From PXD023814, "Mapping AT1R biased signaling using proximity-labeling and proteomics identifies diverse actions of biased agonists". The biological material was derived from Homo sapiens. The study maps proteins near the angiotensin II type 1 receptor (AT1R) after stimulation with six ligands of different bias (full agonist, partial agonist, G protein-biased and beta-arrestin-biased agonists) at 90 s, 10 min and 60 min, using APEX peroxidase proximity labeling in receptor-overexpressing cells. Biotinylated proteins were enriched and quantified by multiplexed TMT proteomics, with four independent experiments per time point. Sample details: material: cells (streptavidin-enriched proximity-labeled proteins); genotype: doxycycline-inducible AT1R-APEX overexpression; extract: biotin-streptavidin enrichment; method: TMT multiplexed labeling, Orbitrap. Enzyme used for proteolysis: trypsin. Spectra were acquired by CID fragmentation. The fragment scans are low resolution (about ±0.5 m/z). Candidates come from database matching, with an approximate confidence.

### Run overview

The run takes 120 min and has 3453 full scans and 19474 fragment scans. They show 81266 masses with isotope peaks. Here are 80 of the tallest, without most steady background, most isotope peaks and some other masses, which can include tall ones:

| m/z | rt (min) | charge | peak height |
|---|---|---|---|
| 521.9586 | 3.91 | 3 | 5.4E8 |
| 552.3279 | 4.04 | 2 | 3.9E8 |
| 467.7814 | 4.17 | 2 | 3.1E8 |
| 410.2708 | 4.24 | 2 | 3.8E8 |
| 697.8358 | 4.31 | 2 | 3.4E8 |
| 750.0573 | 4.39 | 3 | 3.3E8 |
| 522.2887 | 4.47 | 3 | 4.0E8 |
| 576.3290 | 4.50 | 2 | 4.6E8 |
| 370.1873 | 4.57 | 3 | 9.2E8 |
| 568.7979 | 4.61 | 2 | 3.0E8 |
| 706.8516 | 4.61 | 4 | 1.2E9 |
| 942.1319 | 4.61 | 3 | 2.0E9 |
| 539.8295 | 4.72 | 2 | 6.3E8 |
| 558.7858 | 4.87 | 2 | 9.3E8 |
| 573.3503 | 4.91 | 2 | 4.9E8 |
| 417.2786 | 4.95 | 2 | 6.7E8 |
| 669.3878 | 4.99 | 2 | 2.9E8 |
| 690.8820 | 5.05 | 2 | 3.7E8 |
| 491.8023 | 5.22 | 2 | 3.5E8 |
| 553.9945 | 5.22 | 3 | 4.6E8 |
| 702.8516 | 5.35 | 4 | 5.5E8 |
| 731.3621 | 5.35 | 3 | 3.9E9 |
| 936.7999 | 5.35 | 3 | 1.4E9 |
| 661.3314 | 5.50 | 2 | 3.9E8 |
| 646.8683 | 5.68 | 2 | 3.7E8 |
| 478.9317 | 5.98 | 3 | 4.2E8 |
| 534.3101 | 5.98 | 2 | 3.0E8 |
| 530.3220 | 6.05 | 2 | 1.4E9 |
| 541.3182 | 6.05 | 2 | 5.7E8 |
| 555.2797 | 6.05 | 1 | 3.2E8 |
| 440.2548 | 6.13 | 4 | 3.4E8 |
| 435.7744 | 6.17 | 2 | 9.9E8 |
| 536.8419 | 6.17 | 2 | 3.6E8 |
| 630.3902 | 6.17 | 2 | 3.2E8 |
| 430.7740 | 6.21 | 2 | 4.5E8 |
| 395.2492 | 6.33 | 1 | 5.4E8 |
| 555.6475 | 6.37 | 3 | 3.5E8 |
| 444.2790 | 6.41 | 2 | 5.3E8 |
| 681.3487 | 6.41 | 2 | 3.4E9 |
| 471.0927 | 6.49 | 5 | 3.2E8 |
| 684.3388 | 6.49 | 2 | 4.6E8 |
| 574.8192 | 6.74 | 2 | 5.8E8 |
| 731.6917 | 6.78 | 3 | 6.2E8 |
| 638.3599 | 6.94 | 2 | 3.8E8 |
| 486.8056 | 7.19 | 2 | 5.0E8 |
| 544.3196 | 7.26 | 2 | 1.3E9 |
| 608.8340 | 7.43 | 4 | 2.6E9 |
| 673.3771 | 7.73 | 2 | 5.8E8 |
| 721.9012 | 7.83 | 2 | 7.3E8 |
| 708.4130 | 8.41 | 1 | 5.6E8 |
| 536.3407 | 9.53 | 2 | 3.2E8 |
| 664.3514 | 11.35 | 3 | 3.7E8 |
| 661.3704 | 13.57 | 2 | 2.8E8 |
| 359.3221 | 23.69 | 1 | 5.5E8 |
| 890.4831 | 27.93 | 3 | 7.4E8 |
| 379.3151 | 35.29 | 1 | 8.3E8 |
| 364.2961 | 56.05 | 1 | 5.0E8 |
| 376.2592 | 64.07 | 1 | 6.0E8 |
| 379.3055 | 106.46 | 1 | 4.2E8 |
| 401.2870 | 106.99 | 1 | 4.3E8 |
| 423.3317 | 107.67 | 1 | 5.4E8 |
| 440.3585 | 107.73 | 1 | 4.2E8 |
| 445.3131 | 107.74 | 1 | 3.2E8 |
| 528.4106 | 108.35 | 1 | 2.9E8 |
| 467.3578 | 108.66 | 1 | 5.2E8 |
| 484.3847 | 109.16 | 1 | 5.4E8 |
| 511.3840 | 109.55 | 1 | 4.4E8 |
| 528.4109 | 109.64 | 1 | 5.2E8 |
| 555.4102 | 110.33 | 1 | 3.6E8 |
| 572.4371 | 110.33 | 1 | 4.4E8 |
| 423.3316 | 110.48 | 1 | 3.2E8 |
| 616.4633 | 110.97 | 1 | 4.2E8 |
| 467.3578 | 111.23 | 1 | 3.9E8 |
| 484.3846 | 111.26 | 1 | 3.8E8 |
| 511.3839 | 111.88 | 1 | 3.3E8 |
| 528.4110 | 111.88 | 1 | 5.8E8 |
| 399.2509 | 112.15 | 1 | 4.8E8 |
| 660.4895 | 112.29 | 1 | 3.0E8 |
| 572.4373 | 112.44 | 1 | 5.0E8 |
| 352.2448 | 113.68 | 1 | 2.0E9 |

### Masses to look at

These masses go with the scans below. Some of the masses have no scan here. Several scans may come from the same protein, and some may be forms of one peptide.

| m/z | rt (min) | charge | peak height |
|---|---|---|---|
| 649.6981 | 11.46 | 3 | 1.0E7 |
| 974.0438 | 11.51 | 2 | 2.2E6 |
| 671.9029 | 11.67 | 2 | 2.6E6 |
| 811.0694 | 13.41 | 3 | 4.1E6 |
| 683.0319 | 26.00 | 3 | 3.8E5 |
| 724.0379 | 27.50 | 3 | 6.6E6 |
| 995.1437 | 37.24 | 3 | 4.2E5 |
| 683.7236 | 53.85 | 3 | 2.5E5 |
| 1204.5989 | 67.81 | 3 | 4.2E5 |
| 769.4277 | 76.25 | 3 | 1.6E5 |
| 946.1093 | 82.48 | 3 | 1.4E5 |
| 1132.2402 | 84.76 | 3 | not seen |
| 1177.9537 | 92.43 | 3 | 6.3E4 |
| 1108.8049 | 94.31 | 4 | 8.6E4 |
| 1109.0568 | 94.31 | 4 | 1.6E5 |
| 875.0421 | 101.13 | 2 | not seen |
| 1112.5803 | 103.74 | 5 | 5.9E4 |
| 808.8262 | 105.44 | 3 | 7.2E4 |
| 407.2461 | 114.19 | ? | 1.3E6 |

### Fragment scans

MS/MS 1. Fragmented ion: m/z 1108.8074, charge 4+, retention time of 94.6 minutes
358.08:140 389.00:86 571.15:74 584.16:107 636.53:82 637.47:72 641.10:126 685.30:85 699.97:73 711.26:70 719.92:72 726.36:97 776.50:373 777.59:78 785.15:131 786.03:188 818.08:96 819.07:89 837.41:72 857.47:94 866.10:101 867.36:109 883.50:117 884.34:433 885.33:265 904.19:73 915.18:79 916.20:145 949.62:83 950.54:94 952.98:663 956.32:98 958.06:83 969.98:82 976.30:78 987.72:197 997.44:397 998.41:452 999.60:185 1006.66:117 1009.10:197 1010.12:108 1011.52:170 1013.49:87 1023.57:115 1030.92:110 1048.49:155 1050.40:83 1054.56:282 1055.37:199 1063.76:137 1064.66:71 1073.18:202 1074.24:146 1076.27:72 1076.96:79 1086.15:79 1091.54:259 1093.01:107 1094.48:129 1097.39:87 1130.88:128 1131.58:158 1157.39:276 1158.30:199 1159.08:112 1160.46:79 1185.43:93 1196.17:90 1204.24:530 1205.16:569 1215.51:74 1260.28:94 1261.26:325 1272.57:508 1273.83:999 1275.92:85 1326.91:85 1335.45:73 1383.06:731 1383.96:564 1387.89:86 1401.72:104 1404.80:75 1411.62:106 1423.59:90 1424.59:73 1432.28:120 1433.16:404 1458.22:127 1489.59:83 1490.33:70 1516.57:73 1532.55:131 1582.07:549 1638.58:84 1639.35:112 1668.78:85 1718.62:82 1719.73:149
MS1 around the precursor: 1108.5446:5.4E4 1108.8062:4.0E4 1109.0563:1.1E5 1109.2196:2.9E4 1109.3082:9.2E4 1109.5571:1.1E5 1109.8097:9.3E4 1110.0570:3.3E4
Peak annotations: y8 at 1048.49, y9 +H at 1185.43, y11²⁺ +EH at 726.36, y14²⁺ +ELL at 904.19, y16²⁺ +IP at 1009.10, y17²⁺ +Q at 1073.18, y18²⁺ +D at 1130.88, y19²⁺ +F at 1204.24, y22²⁺ +DEI at 1383.06, y23²⁺ +V at 1432.28, y25²⁺ +SL at 1532.55, y27²⁺ +DP at 1638.58, y28²⁺ +C[Carbamidomethyl] at 1718.62, b1 +[TMT6plex]-Q at 358.08, b3 +PE at 584.16, b6 +NSV at 884.34, b7 +L at 997.44, b8 +C[Carbamidomethyl] at 1157.39, b9 +D at 1272.57, b13 at 1668.78, b6-NH3 at 867.36, b6 M+1 at 885.33, b8 M+1 at 1158.30
Best hit: [TMT6plex]-QPENSVLC[Carbamidomethyl]DPSLVDEIFDQIPELLEHHEQFLEQVR
Conf.: almost certain
Protein: Rho guanine nucleotide exchange factor 17 (ARHGEF17, Q96PE2)

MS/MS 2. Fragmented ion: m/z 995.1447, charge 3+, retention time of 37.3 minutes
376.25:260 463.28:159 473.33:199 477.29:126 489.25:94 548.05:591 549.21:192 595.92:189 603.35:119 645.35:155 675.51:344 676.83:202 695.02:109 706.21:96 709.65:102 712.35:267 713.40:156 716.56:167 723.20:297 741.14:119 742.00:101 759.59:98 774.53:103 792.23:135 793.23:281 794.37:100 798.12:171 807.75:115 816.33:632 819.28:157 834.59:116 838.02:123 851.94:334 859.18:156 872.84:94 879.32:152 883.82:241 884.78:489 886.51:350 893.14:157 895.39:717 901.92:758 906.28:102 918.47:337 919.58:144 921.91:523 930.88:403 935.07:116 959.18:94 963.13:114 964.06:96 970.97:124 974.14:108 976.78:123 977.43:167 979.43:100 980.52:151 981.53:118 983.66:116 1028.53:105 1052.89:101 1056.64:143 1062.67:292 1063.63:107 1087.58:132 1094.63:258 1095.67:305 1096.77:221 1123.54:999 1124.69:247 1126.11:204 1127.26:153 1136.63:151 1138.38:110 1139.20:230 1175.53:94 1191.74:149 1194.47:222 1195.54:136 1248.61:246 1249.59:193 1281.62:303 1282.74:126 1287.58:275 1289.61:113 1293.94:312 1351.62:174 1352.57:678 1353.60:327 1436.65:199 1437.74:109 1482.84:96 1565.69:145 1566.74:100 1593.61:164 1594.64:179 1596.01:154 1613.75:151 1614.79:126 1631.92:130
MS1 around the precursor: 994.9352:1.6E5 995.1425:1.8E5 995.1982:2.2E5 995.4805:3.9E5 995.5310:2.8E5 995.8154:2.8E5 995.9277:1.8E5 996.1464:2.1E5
Peak annotations: y1 +K[TMT6plex] at 376.25, y2 +T at 477.29, y4 +WE at 792.23, y5 +S at 879.32, y7 +PF at 1123.54, y8 +A at 1194.47, y9 +S at 1281.62, b5 at 793.23, b6 +L at 906.28, b10 at 1436.65, b11 +E at 1565.69, b12²⁺ +H at 851.94, b13²⁺ +S at 895.39, b14²⁺ +A at 930.88, b16²⁺ +PF at 1052.89, b8-H2O at 1175.53, b13-H2O²⁺ at 886.51, b14-H2O²⁺ at 921.91, b15²⁺ or a7 at 979.43, b5 M+1 at 794.37, y7 M+1 at 1124.69, y8 M+1 at 1195.54, y9 M+1 at 1282.74, b10 M+1 at 1437.74, b11 M+1 at 1566.74
Best hit: [TMT6plex]-FGDEDLTWQDEHSAPFSWETK[TMT6plex]
Conf.: almost certain
Protein: Uncharacterized protein C1orf198 (C1orf198, Q9H425)

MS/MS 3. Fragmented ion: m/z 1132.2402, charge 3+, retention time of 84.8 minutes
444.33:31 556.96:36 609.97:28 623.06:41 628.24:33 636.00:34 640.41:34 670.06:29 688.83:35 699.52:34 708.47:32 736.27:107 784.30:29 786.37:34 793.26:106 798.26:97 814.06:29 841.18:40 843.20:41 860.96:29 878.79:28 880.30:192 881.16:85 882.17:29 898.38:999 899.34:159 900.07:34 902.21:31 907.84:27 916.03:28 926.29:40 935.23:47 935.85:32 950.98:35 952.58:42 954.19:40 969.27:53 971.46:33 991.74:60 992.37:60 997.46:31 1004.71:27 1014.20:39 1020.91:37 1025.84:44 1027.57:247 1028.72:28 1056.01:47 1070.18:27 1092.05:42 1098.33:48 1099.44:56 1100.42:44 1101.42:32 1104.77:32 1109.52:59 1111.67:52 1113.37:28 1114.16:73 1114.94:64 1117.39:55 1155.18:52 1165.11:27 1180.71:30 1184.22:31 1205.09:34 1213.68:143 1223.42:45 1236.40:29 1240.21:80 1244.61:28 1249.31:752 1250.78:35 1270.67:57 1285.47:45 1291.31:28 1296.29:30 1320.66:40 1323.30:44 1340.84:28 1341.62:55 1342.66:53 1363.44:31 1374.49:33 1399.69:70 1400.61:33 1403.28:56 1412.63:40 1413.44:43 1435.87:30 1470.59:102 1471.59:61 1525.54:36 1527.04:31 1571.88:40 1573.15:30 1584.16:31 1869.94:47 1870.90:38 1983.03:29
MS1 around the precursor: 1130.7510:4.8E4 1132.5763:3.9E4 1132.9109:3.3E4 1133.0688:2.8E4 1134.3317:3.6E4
Peak annotations: y8 at 898.38, y12 at 1341.62, y13 +A at 1412.63, b6 at 971.46, b9 +EGL at 1270.67, b10 +E at 1399.69, b11 +A at 1470.59, b11²⁺ at 736.27, b12 +T at 1571.88, b15 +QGL at 1869.94, b16 +L at 1983.03, b17²⁺ +A at 1027.57, b20²⁺ +GEW at 1213.68, b21²⁺ +A at 1249.31, y8-H2O at 880.30, y8-H2O M+1 at 881.16, y8 M+1 at 899.34, y12 M+1 at 1342.66, b10 M+1 at 1400.61, y13 M+1 at 1413.44, b11 M+1 at 1471.59, b15 M+1 at 1870.90
Best hit: [TMT6plex]-QQDLEQEGLEATQGLLAGEWAPPLWELGS
Conf.: highly likely
Protein: Secernin-2 (SCRN2, Q96FV2)

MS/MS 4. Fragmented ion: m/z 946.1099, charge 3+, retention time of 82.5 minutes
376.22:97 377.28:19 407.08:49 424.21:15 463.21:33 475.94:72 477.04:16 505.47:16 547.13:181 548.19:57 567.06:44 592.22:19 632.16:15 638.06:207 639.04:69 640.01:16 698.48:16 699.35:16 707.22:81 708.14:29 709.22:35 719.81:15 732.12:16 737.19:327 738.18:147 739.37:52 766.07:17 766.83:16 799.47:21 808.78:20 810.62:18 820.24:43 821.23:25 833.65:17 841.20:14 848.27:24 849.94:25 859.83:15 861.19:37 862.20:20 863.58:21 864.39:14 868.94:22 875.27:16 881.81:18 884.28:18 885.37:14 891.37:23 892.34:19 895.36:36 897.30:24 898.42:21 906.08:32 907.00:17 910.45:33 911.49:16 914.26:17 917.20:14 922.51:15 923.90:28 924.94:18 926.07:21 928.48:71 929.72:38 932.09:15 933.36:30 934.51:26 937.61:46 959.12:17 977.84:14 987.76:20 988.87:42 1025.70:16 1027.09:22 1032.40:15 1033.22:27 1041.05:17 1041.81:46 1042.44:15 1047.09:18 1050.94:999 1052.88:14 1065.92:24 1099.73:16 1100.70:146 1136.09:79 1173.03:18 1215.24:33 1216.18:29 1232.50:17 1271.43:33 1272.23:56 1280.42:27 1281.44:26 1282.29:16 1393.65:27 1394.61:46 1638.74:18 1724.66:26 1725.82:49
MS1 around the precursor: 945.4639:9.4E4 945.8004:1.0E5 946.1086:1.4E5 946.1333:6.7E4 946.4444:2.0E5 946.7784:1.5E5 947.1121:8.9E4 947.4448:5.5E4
Peak annotations: y1 +K[TMT6plex] at 376.22, y2 +S at 463.21, y4 +DE at 707.22, y5 +L at 820.24, y6 +L at 933.36, y11²⁺ at 799.47, y13²⁺ +EF at 937.61, y15²⁺ +PE at 1050.94, b3 +[Acetyl]-GC[Carbamidomethyl]F at 407.08, b4 +C[Carbamidomethyl] at 567.06, b5 +A at 638.06, b6 +V at 737.19, b9²⁺ +PEE at 547.13, y1 M+1 at 377.28, b5 M+1 at 639.04, y4 M+1 at 708.14, b6 M+1 at 738.18, y5 M+1 at 821.23
Best hit: [Acetyl]-GC[Carbamidomethyl]FC[Carbamidomethyl]AVPEEFYC[Carbamidomethyl]EVLLLDESK[TMT6plex]
Conf.: almost certain
Protein: Band 4.1-like protein 4A (EPB41L4A, Q9HCS5)

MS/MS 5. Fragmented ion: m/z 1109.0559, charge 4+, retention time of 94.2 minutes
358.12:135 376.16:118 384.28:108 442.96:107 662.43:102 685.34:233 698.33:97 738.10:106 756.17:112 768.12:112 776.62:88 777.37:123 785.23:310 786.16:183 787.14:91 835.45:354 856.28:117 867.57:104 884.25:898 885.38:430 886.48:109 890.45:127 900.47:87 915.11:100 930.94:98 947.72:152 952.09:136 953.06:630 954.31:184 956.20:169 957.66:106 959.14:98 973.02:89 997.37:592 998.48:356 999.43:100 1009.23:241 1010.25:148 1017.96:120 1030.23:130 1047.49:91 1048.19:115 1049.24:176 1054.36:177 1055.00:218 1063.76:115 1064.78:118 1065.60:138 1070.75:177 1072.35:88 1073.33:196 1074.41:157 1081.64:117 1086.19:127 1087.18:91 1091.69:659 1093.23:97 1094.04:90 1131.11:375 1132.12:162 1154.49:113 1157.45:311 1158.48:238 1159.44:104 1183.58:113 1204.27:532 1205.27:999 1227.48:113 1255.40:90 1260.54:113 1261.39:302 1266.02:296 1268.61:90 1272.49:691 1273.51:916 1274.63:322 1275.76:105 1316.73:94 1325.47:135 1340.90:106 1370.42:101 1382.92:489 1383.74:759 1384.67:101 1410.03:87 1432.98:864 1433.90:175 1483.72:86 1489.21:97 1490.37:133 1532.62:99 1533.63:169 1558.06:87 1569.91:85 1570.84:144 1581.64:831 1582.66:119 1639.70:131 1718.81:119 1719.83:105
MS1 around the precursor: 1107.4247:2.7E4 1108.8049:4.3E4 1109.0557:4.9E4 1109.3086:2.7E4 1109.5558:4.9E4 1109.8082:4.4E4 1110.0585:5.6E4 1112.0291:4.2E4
Peak annotations: y8 at 1049.24, y10²⁺ +HH at 662.43, y15²⁺ at 953.06, y17²⁺ +QI at 1073.33, y18²⁺ +D at 1131.11, y19²⁺ +F at 1204.27, y20²⁺ +I at 1261.39, y21²⁺ +E at 1325.47, y22²⁺ +D at 1382.92, y23²⁺ +V at 1432.98, y24²⁺ +L at 1489.21, y25²⁺ +S at 1532.62, y26²⁺ +P at 1581.64, y28²⁺ +C[Carbamidomethyl]D at 1718.81, b1 +[TMT6plex]-Q at 358.12, b4 +PEN at 698.33, b5 +S at 785.23, b7 +VL at 997.37, b8 +C[Carbamidomethyl] at 1157.45, b9 +D at 1272.49, b9-NH3 at 1255.40, a6 at 856.28, b6 or y21³⁺ at 884.25, b5 M+1 at 786.16, b7 M+1 at 998.48, b8 M+1 at 1158.48
Best hit: [TMT6plex]-QPENSVLC[Carbamidomethyl]DPSLVDEIFDQIPELLEHHEQ[Deamidated]FLEQVR
Conf.: less likely
Lower-ranked matches: [TMT6plex]-QPENSVLC[Carbamidomethyl]DPSLVDEIFDQIPELLEHHEQFLEQ[Deamidated]VR, less likely; [TMT6plex]-QPENSVLC[Carbamidomethyl]DPSLVDEIFDQIPELLEHHEQFLEQVR via the M+1 peak, less likely; [TMT6plex]-QPENSVLC[Carbamidomethyl]DPSLVDEIFDQ[Deamidated]IPELLEHHEQFLEQVR, less likely
Protein: Rho guanine nucleotide exchange factor 17 (ARHGEF17, Q96PE2)

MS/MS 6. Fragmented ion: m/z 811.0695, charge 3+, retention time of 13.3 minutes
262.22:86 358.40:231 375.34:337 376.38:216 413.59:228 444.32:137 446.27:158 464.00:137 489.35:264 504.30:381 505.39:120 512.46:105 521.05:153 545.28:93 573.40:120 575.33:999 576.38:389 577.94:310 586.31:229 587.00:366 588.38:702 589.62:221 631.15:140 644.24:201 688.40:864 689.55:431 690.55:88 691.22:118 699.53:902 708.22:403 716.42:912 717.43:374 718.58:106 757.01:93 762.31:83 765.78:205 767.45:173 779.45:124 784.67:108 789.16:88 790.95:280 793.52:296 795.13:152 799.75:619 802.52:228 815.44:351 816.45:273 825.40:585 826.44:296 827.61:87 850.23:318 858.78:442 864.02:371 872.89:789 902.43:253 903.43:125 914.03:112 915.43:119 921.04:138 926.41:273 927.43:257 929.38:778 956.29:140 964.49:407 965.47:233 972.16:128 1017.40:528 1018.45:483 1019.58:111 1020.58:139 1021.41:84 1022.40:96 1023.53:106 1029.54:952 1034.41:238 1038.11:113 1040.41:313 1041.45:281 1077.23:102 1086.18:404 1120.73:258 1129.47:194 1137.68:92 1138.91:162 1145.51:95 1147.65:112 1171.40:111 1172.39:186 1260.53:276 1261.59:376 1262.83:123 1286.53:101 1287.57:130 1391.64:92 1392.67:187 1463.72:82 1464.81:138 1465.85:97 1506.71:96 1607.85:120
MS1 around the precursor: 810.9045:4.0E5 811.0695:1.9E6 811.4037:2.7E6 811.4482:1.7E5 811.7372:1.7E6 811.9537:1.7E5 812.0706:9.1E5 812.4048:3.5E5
Peak annotations: y2 +SR at 262.22, y3 +I at 375.34, y4 +E at 504.30, y5 +A at 575.33, y6 +L at 688.40, y7 +H at 825.40, y8 +T at 926.41, y8²⁺ at 464.00, y9²⁺ +N at 521.05, y10²⁺ +M at 586.31, y11 +D at 1286.53, y12²⁺ +Q at 708.22, y15²⁺ +VSD at 858.78, y17²⁺ +VQ at 972.16, b2 +[TMT6plex]-QM at 489.35, b3 +V at 588.38, b4 +Q at 716.42, b5 +V at 815.44, b6 +S at 902.43, b7 +D at 1017.40, b8 +Q at 1145.51, b9 +D at 1260.53, b9²⁺ at 631.15, b10 +M at 1391.64, b13²⁺ +NTH at 872.89, b14²⁺ +L at 929.38, b15²⁺ +A at 964.49, y9-NH3 at 1023.53, y4 M+1 at 505.39, y5 M+1 at 576.38, y6 M+1 at 689.55, b4 M+1 at 717.43, y7 M+1 at 826.44, b6 M+1 at 903.43
Best hit: [TMT6plex]-QMVQVSDQDMNTHLAEISR
Conf.: almost certain
Protein: Plexin-B2 (PLXNB2, O15031)

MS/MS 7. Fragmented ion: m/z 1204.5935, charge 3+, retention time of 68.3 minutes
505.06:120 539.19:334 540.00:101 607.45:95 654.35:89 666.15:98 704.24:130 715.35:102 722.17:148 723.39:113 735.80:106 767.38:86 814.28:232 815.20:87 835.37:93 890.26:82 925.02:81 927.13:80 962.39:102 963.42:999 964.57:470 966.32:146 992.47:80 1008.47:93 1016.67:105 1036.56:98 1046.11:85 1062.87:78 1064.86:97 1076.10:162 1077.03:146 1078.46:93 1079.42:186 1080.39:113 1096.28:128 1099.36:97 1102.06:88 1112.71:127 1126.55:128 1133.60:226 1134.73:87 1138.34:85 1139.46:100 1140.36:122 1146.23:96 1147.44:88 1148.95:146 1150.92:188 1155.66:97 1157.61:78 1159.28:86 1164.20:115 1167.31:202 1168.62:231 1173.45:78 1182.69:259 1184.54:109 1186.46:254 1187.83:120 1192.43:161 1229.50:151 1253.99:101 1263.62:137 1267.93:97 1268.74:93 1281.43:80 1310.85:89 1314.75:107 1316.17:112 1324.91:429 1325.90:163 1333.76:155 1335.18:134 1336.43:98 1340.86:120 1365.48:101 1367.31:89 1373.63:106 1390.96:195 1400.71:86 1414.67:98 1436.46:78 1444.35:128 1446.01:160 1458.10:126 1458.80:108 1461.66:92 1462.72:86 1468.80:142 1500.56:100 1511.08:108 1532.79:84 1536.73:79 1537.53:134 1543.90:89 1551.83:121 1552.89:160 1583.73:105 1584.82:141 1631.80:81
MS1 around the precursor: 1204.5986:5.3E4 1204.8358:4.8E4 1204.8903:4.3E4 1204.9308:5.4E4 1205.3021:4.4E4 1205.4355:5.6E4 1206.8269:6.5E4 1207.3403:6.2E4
Peak annotations: y2 +YK[TMT6plex] at 539.19, y3 +D at 654.35, y4 +L at 767.38, y6 +PV at 963.42, y8 +GI at 1133.60, y10 +EA at 1333.76, b4 at 722.17, b5 +L at 835.37, b6 +M at 966.32, b7 +I at 1079.42, b11 at 1583.73, b17²⁺ at 1139.46, b20²⁺ +EAG at 1267.93, b21²⁺ +I at 1324.91, b25²⁺ at 1536.73, y17-H2O²⁺ at 1062.87, b4-H2O at 704.24, y2 M+1 at 540.00, y6 M+1 at 964.57, b7 M+1 at 1080.39, y8 M+1 at 1134.73
Best hit: [TMT6plex]-EFTDLMIEMEDQTNDVHEAGIPVLDYK[TMT6plex] via the M+1 peak
Conf.: about even
Lower-ranked matches: [TMT6plex]-EFTDLMIEMEDQTN[Deamidated]DVHEAGIPVLDYK[TMT6plex], less likely; [TMT6plex]-EFTDLMIEMEDQ[Deamidated]TNDVHEAGIPVLDYK[TMT6plex], less likely
Protein: Plexin-B2 (PLXNB2, O15031)

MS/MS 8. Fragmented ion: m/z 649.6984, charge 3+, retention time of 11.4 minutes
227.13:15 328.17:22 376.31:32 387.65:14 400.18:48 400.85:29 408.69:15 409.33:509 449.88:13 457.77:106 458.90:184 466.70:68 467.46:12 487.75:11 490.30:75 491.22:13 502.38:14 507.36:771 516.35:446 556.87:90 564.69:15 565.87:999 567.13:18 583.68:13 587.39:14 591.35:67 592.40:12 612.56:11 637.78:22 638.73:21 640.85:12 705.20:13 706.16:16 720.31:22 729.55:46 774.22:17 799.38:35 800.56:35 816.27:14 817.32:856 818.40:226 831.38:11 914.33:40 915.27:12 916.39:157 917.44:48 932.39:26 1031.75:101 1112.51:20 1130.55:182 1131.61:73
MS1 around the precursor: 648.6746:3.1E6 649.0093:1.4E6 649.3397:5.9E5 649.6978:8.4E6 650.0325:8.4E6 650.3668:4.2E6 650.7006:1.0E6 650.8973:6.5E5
Peak annotations: y1 +K[TMT6plex] at 376.31, y2 +N at 490.30, y3 +T at 591.35, y4 +E at 720.31, y5 +P at 817.32, y5²⁺ at 409.33, y6 +V at 916.39, y6²⁺ at 458.90, b8 at 932.39, b8²⁺ at 466.70, b9 +V at 1031.75, b9²⁺ at 516.35, b10 +V at 1130.55, b10²⁺ at 565.87, b13²⁺ +PET at 729.55, y5-H2O at 799.38, b2-H2O at 400.18, b8-H2O²⁺ at 457.77, b9-H2O²⁺ at 507.36, b10-H2O at 1112.51, b10-H2O²⁺ at 556.87, y2 M+1 at 491.22, y3 M+1 at 592.40, y5 M+1 at 818.40, y6 M+1 at 917.44, b10 M+1 at 1131.61
Best hit: [TMT6plex]-STGDIAGTVVPETNK[TMT6plex]
Conf.: almost certain
Protein: Tight junction protein 2 (TJP2, Q9UDY2)

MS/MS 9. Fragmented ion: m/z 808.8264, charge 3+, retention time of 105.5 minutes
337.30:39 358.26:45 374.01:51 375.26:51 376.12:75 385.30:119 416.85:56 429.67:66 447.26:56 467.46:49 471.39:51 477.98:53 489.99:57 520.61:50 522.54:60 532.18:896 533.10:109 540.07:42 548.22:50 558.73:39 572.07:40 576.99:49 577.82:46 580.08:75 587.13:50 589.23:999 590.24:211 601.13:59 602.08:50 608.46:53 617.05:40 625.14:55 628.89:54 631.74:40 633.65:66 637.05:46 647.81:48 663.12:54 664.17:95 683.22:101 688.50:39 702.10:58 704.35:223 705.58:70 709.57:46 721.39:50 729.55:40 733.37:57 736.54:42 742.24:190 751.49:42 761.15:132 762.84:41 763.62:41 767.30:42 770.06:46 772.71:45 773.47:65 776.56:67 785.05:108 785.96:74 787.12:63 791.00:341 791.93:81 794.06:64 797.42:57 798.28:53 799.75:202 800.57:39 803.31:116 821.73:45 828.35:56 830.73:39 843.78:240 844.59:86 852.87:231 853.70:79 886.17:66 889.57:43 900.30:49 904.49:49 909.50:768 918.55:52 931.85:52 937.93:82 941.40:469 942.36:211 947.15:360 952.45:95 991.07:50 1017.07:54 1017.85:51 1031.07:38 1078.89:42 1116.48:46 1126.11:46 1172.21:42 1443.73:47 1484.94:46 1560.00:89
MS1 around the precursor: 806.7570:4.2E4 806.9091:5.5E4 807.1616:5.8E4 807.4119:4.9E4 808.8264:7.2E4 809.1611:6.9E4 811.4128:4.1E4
Peak annotations: y4 at 532.18, y5 +G at 589.23, y7 +TL at 803.31, y8 +T at 904.49, y13²⁺ at 742.24, b3 +[TMT6plex]-LIM at 587.13, b5 +QL at 828.35, b6 +I at 941.40, b10²⁺ at 704.35, b11²⁺ +L at 761.15, b15²⁺ at 947.15, b13-H2O²⁺ at 852.87, b14-H2O²⁺ at 909.50, b15-H2O²⁺ at 937.93, y4 M+1 at 533.10, y5 M+1 at 590.24, b6 M+1 at 942.36
Best hit: [TMT6plex]-LIMQLIPQQLLTTLGPLFR
Conf.: almost certain
Protein: Mediator of RNA polymerase II transcription subunit 25 (MED25, Q71SY5) (or a close relative)

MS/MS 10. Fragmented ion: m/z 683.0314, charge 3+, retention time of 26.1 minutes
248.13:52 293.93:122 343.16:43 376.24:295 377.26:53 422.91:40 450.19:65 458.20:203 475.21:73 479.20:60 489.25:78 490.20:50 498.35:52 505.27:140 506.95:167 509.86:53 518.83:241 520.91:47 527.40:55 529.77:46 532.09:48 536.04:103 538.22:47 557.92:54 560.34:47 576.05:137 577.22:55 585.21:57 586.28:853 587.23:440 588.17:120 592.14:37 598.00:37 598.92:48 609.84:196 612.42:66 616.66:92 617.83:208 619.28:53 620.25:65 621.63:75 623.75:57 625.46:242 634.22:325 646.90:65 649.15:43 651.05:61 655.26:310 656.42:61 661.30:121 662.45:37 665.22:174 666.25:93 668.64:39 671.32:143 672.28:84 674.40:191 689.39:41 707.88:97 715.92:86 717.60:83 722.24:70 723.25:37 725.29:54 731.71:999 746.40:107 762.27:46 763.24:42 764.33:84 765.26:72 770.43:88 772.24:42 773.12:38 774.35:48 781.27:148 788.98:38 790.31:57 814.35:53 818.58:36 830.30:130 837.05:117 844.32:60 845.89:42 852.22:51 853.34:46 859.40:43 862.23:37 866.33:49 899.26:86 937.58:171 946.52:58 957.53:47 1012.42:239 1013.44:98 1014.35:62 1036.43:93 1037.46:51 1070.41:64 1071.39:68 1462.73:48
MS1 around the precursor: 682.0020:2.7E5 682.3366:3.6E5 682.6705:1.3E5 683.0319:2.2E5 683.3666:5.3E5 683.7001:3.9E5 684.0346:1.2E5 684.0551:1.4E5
Peak annotations: y1 +K[TMT6plex] at 376.24, y3 +PI at 586.28, y3²⁺ at 293.93, y5 +EV at 814.35, b5 at 866.33, b7 +FG at 1070.41, b7²⁺ at 536.04, b10²⁺ +YEV at 731.71, b3-NH3 at 619.28, a2 at 479.20, b6²⁺ or b2 at 506.95, y1 M+1 at 377.26, y3 M+1 at 587.23
Best hit: [TMT6plex]-YNEETFGYEVPIK[TMT6plex]
Conf.: almost certain
Protein: Malectin (MLEC, Q14165)

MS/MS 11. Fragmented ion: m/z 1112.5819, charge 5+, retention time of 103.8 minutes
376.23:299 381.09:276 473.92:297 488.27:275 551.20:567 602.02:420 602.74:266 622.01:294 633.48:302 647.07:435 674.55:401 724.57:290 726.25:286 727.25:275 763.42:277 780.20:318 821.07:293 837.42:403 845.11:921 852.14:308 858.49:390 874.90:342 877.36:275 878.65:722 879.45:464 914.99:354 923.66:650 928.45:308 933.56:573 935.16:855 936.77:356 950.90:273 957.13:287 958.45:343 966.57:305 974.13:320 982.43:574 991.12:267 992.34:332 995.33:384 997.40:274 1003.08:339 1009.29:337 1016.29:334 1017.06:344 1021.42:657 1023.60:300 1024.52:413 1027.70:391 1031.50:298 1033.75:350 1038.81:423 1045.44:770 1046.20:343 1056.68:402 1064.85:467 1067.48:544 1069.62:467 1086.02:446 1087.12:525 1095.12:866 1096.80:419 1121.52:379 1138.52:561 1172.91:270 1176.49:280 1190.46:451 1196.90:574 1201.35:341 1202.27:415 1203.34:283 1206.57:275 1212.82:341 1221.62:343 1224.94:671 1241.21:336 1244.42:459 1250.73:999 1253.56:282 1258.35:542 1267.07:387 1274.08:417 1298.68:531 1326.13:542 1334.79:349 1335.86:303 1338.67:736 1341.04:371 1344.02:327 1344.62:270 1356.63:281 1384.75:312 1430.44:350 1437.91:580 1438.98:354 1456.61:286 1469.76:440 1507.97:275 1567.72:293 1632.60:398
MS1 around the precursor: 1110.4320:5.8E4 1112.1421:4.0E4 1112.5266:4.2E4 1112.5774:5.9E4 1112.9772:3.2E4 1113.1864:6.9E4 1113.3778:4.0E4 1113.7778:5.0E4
Peak annotations: y1 +K[TMT6plex] at 376.23, y19²⁺ at 1469.76, b10²⁺ at 821.07, b18²⁺ at 1274.08, y6²⁺ or y3 at 602.74
Best hit: [TMT6plex]-C[Carbamidomethyl]NC[Carbamidomethyl]RMYYISYSHDIDPELATQIK[TMT6plex]PPEVLENQEK[TMT6plex]EDLLK[TMT6plex] via the M+3 peak
Conf.: about even
Protein: Bridge-like lipid transfer protein family member 2 (BLTP2, Q14667), if the peptide is right

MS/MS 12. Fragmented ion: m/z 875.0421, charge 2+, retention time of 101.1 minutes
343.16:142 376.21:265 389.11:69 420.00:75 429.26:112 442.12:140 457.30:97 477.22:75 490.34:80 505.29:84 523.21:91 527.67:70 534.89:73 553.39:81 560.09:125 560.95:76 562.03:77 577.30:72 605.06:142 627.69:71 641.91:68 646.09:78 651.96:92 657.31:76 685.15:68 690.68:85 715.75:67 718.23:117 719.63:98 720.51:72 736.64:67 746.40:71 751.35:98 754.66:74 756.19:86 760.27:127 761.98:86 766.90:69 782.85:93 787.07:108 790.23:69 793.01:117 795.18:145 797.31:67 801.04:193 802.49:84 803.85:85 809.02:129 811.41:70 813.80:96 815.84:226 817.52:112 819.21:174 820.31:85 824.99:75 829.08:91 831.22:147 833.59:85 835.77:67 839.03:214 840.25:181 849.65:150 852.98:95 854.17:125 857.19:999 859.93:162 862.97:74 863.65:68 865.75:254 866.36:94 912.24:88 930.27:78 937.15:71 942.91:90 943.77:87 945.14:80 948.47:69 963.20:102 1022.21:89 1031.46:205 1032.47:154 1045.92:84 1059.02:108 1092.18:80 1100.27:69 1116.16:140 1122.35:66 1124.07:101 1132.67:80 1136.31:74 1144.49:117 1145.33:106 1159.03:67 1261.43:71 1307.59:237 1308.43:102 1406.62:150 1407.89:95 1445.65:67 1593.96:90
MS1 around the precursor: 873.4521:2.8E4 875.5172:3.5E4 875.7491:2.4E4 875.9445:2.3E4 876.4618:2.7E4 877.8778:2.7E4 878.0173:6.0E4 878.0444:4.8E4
Peak annotations: y3 +LTR at 389.11, y8 at 930.27, y9 +T at 1031.46, y10 +L at 1144.49, y11 +Y at 1307.59, y12 +V at 1406.62, b1 +[TMT6plex]-L at 343.16, b2 +V at 442.12, b4 +YL at 718.23, b5 +T at 819.21, b8 +SIL at 1132.67, b9 +E at 1261.43, a3 at 577.30, a11 at 1445.65, precursor-H2O²⁺ at 865.75, b5 M+1 at 820.31, y9 M+1 at 1032.47, y10 M+1 at 1145.33, y11 M+1 at 1308.43
Best hit: [TMT6plex]-LVYLTSILEVLTR
Conf.: almost certain
Protein: Plexin-C1 (PLXNC1, O60486)

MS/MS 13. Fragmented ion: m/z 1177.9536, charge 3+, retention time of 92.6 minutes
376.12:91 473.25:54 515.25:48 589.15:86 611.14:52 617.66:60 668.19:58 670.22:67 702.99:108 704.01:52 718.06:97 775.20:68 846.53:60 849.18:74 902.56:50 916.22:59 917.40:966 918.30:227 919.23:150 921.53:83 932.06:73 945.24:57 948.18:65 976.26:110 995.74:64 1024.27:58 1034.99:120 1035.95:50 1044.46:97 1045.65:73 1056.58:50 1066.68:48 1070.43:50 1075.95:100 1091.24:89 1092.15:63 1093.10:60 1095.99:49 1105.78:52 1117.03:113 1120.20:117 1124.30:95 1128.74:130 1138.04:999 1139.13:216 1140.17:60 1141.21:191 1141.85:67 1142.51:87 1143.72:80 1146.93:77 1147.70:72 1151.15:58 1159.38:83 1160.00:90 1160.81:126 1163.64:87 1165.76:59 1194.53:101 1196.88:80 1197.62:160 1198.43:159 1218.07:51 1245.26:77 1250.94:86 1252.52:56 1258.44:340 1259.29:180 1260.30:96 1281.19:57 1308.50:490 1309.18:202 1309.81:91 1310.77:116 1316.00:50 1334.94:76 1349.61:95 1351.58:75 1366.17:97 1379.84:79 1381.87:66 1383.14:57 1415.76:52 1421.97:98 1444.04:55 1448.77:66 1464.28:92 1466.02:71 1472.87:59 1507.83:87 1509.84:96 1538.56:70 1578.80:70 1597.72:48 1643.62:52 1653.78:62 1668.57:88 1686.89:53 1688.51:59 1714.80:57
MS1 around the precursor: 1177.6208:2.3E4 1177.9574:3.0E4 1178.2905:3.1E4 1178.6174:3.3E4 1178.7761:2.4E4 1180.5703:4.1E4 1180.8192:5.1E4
Peak annotations: -
Best hit: no confident match

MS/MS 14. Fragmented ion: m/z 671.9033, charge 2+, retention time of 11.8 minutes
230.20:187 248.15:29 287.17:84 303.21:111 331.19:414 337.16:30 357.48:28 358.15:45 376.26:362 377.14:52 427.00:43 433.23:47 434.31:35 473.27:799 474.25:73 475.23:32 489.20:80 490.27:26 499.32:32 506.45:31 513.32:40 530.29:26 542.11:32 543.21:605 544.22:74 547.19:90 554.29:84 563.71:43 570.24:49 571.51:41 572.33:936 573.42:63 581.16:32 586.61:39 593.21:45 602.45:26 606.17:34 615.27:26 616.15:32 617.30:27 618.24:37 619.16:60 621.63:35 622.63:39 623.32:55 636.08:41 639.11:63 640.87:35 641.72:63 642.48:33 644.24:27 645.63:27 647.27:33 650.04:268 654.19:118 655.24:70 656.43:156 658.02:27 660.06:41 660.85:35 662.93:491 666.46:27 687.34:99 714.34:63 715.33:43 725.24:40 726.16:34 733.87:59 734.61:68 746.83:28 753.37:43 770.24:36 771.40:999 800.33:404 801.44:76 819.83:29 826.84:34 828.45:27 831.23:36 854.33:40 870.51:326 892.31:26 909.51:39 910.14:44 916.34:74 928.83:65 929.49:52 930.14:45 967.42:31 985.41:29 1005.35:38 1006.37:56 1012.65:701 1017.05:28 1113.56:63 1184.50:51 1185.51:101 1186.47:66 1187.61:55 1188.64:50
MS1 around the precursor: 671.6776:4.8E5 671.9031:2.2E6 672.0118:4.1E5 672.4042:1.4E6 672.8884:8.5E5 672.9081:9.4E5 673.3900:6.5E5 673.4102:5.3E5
Peak annotations: y1 +K[TMT6plex] at 376.26, y2 +P at 473.27, y3 +V at 572.33, y4 +D at 687.34, y5 +I at 800.33, y7 +PD at 1012.65, b1 +[TMT6plex]-T at 331.19, b3 +PD at 543.21, b4 +I at 656.43, b5 +D at 771.40, b6 +V at 870.51, b7 +P at 967.42, y3-H2O at 554.29, b5-H2O at 753.37, a1 at 303.21, precursor-H2O²⁺ at 662.93, y1 M+1 at 377.14, y2 M+1 at 474.25, b3 M+1 at 544.22, y3 M+1 at 573.42, y5 M+1 at 801.44
Best hit: [TMT6plex]-TPDIDVPK[TMT6plex]
Conf.: almost certain
Protein: WD repeat-containing protein 44 (WDR44, Q5JSH3)

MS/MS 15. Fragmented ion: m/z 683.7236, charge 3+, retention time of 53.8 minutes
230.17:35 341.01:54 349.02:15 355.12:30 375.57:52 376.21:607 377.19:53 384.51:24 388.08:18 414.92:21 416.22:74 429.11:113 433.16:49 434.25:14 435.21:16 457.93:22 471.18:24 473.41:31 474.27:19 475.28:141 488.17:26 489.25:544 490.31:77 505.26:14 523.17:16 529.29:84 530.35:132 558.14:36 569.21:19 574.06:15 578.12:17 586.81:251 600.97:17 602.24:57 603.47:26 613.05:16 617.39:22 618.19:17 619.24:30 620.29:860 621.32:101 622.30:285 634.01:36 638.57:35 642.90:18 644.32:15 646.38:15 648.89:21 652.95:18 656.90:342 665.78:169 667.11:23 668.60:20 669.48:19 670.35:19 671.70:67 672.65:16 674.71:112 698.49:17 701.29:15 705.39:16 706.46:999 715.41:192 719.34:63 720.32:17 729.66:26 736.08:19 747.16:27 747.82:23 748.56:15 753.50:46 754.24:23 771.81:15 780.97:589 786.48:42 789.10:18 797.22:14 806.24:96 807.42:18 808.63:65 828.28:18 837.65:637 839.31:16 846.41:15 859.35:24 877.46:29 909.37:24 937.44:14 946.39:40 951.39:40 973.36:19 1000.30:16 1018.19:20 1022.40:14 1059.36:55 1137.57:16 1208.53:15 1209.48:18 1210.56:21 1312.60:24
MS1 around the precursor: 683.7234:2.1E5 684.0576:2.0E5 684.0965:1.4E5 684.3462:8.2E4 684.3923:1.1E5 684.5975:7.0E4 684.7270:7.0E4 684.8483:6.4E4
Peak annotations: y1 +K[TMT6plex] at 376.21, y2 +I at 489.25, y3 +M at 620.29, y4 +V at 719.34, y5 +S at 806.24, y6 +A at 877.46, b6 at 946.39, b7 +I at 1059.36, b7²⁺ at 530.35, b8²⁺ +L at 586.81, b9²⁺ +A at 622.30, b10²⁺ +S at 665.78, b11²⁺ +V at 715.41, b12²⁺ +M at 780.97, b13²⁺ +I at 837.65, y3-H2O at 602.24, y6-H2O at 859.35, b10-H2O at 1312.60, b10-H2O²⁺ at 656.90, b11-H2O²⁺ at 706.46, y1 M+1 at 377.19, y2 M+1 at 490.31, y3 M+1 at 621.32, y4 M+1 at 720.32, y5 M+1 at 807.42
Best hit: [TMT6plex]-ELTDEEILASVMIK[TMT6plex]
Conf.: almost certain
Protein: WD repeat-containing protein 44 (WDR44, Q5JSH3)

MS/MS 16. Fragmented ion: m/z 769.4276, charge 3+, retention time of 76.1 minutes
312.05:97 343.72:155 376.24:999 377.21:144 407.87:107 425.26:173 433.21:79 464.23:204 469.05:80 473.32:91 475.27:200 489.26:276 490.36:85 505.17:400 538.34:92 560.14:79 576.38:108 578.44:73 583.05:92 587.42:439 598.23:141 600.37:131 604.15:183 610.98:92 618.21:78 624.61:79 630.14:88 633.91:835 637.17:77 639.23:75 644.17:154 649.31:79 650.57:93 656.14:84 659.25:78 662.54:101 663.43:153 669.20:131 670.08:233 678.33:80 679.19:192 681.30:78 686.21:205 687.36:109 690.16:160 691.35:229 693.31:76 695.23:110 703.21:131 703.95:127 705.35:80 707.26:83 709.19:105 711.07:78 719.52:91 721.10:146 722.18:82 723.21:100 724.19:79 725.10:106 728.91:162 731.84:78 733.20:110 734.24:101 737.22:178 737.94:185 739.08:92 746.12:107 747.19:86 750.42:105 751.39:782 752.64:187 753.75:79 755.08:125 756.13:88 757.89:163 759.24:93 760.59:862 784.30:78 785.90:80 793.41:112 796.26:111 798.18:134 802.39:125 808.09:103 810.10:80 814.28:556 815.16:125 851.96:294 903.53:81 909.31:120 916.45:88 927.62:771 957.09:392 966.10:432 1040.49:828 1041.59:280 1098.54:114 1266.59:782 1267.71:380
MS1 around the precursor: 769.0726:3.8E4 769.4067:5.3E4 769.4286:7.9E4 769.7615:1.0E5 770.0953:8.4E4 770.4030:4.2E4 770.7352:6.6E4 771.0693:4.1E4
Peak annotations: y2 +HR at 312.05, y3 +L at 425.26, y4 +I at 538.34, y5 +M at 669.20, y6 +E at 798.18, b3 +[TMT6plex]-EVE at 587.42, b4 +V at 686.21, b5 +Q at 814.28, b11²⁺ at 755.08, y10²⁺ or b9²⁺ at 633.91, b6 or y7 at 927.62, y8 or b7 at 1040.49, y10 or b9 at 1266.59, b4 M+1 at 687.36, b5 M+1 at 815.16
Best hit: [TMT6plex]-EVEVQLLPELEEMILHR
Conf.: almost certain
Protein: Bridge-like lipid transfer protein family member 2 (BLTP2, Q14667)

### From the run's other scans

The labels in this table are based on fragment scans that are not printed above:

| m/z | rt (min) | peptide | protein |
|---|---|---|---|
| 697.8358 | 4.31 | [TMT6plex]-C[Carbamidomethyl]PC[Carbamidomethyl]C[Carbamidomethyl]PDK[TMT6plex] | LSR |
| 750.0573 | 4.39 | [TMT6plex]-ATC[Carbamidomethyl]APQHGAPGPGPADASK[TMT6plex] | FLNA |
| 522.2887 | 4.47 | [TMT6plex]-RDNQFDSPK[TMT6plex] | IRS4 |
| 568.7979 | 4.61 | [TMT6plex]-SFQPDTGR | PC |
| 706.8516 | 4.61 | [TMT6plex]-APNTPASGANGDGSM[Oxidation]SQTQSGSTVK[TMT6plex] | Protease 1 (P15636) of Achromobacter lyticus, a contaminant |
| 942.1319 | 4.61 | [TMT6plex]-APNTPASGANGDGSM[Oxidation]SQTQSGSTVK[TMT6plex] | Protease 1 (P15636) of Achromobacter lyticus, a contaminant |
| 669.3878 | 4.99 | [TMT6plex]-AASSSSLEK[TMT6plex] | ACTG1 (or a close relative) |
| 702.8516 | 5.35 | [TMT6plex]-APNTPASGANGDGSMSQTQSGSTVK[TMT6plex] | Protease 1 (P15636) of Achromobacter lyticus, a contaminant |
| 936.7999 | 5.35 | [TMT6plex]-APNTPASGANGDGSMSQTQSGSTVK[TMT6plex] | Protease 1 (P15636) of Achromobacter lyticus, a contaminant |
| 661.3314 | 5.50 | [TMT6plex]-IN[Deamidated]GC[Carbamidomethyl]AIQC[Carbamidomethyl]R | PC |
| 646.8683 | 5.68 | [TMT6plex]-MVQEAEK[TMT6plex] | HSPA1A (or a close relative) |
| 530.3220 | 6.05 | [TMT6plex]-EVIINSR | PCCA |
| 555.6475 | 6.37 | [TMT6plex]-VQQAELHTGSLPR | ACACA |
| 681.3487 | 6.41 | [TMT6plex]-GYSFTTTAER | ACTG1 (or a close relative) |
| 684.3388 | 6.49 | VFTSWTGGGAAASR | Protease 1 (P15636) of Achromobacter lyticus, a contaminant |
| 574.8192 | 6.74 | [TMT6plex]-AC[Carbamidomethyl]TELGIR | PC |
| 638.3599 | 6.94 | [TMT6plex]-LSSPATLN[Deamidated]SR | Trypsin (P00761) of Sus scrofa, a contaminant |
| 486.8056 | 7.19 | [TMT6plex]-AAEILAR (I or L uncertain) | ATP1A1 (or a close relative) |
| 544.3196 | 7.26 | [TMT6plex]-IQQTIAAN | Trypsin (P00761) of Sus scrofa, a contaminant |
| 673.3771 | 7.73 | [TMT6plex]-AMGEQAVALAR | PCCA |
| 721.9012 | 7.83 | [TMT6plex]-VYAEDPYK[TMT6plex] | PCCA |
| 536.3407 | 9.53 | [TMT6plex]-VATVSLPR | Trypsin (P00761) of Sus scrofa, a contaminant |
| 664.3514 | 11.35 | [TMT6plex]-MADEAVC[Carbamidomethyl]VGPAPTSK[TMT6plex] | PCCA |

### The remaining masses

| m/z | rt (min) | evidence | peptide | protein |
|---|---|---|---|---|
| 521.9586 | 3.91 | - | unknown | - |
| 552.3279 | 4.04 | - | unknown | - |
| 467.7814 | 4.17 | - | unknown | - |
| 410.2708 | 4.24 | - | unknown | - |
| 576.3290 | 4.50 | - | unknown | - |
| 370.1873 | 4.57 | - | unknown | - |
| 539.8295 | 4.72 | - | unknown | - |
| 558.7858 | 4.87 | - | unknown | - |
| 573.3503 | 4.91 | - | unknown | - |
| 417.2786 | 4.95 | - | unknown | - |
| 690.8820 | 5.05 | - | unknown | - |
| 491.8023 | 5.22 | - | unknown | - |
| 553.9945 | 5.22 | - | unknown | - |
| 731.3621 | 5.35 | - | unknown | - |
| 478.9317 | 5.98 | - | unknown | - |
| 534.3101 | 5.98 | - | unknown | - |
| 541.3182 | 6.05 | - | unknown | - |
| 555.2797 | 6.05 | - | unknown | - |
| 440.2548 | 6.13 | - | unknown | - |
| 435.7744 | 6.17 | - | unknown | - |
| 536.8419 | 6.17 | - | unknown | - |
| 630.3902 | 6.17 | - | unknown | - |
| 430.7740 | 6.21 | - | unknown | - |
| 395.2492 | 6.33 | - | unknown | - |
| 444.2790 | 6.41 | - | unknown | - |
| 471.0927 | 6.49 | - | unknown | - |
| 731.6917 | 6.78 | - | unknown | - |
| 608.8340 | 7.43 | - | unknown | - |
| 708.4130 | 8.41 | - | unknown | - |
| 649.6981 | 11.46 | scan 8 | [TMT6plex]-STGDIAGTVVPETNK[TMT6plex] | TJP2 |
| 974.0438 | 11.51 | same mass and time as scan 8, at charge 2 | [TMT6plex]-STGDIAGTVVPETNK[TMT6plex] | TJP2 |
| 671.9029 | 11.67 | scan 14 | [TMT6plex]-TPDIDVPK[TMT6plex] | WDR44 |
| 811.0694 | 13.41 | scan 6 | [TMT6plex]-QMVQVSDQDMNTHLAEISR | PLXNB2 |
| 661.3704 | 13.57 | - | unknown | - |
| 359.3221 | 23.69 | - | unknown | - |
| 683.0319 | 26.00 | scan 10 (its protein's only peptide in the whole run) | [TMT6plex]-YNEETFGYEVPIK[TMT6plex] | MLEC (rests on one peptide) |
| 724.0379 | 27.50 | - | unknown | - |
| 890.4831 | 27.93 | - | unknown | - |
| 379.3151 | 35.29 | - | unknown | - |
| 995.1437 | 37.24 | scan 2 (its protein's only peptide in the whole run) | [TMT6plex]-FGDEDLTWQDEHSAPFSWETK[TMT6plex] | C1orf198 (rests on one peptide) |
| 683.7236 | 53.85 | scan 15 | [TMT6plex]-ELTDEEILASVMIK[TMT6plex] | WDR44 |
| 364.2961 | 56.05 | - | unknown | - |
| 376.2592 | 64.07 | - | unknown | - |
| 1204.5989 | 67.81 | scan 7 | [TMT6plex]-EFTDLMIEMEDQTNDVHEAGIPVLDYK[TMT6plex] via the M+1 peak (modification uncertain) | PLXNB2 |
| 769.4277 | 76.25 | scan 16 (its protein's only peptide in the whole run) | [TMT6plex]-EVEVQLLPELEEMILHR | BLTP2 (rests on one peptide) |
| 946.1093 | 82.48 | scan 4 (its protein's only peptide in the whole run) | [Acetyl]-GC[Carbamidomethyl]FC[Carbamidomethyl]AVPEEFYC[Carbamidomethyl]EVLLLDESK[TMT6plex] | EPB41L4A (rests on one peptide) |
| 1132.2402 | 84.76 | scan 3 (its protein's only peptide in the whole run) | [TMT6plex]-QQDLEQEGLEATQGLLAGEWAPPLWELGS | SCRN2 (rests on one peptide) |
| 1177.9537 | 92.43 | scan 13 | unknown | - |
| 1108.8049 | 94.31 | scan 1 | [TMT6plex]-QPENSVLC[Carbamidomethyl]DPSLVDEIFDQIPELLEHHEQFLEQVR | ARHGEF17 |
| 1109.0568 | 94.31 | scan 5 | [TMT6plex]-QPENSVLC[Carbamidomethyl]DPSLVDEIFDQIPELLEHHEQ[Deamidated]FLEQVR (modification uncertain) | ARHGEF17 |
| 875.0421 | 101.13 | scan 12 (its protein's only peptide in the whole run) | [TMT6plex]-LVYLTSILEVLTR | PLXNC1 (rests on one peptide) |
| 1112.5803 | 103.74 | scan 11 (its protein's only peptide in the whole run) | [TMT6plex]-C[Carbamidomethyl]NC[Carbamidomethyl]RMYYISYSHDIDPELATQIK[TMT6plex]PPEVLENQEK[TMT6plex]EDLLK[TMT6plex] via the M+3 peak (only a guess) | BLTP2, if the peptide is right (rests on one peptide) |
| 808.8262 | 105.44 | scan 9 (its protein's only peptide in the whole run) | [TMT6plex]-LIMQLIPQQLLTTLGPLFR | MED25 (or a close relative) (rests on one peptide) |
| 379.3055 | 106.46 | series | probably a PEG-type polymer or detergent, one of a series with steps of C2H4O | - |
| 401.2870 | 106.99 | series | probably a PEG-type polymer or detergent, one of a series with steps of C2H4O | - |
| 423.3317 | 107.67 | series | probably a PEG-type polymer or detergent, one of a series with steps of C2H4O | - |
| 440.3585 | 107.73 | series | probably a PEG-type polymer or detergent, one of a series with steps of C2H4O | - |
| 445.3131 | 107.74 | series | probably a PEG-type polymer or detergent, one of a series with steps of C2H4O | - |
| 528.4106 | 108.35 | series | probably a PEG-type polymer or detergent, one of a series with steps of C2H4O | - |
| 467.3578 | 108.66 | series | probably a PEG-type polymer or detergent, one of a series with steps of C2H4O | - |
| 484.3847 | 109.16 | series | probably a PEG-type polymer or detergent, one of a series with steps of C2H4O | - |
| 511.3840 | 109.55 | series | probably a PEG-type polymer or detergent, one of a series with steps of C2H4O | - |
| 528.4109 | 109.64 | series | probably a PEG-type polymer or detergent, one of a series with steps of C2H4O | - |
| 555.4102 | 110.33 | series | probably a PEG-type polymer or detergent, one of a series with steps of C2H4O | - |
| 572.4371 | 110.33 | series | probably a PEG-type polymer or detergent, one of a series with steps of C2H4O | - |
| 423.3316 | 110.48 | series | probably a PEG-type polymer or detergent, one of a series with steps of C2H4O | - |
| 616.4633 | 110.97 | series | probably a PEG-type polymer or detergent, one of a series with steps of C2H4O | - |
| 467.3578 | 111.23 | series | probably a PEG-type polymer or detergent, one of a series with steps of C2H4O | - |
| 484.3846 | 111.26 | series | probably a PEG-type polymer or detergent, one of a series with steps of C2H4O | - |
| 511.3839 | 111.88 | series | probably a PEG-type polymer or detergent, one of a series with steps of C2H4O | - |
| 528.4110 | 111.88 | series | probably a PEG-type polymer or detergent, one of a series with steps of C2H4O | - |
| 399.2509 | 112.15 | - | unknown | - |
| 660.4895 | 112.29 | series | probably a PEG-type polymer or detergent, one of a series with steps of C2H4O | - |
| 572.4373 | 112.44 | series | probably a PEG-type polymer or detergent, one of a series with steps of C2H4O | - |
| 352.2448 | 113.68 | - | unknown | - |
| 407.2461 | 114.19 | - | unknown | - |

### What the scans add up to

- Scans 6 and 7: 2 peptides of Plexin-B2 (PLXNB2, O15031). These scans cover residues 1252-1278 and 1761-1779 of its 1838 residues.
- Scans 14 and 15: 2 peptides of WD repeat-containing protein 44 (WDR44, Q5JSH3). These scans cover residues 271-278 and 347-360 of its 913 residues.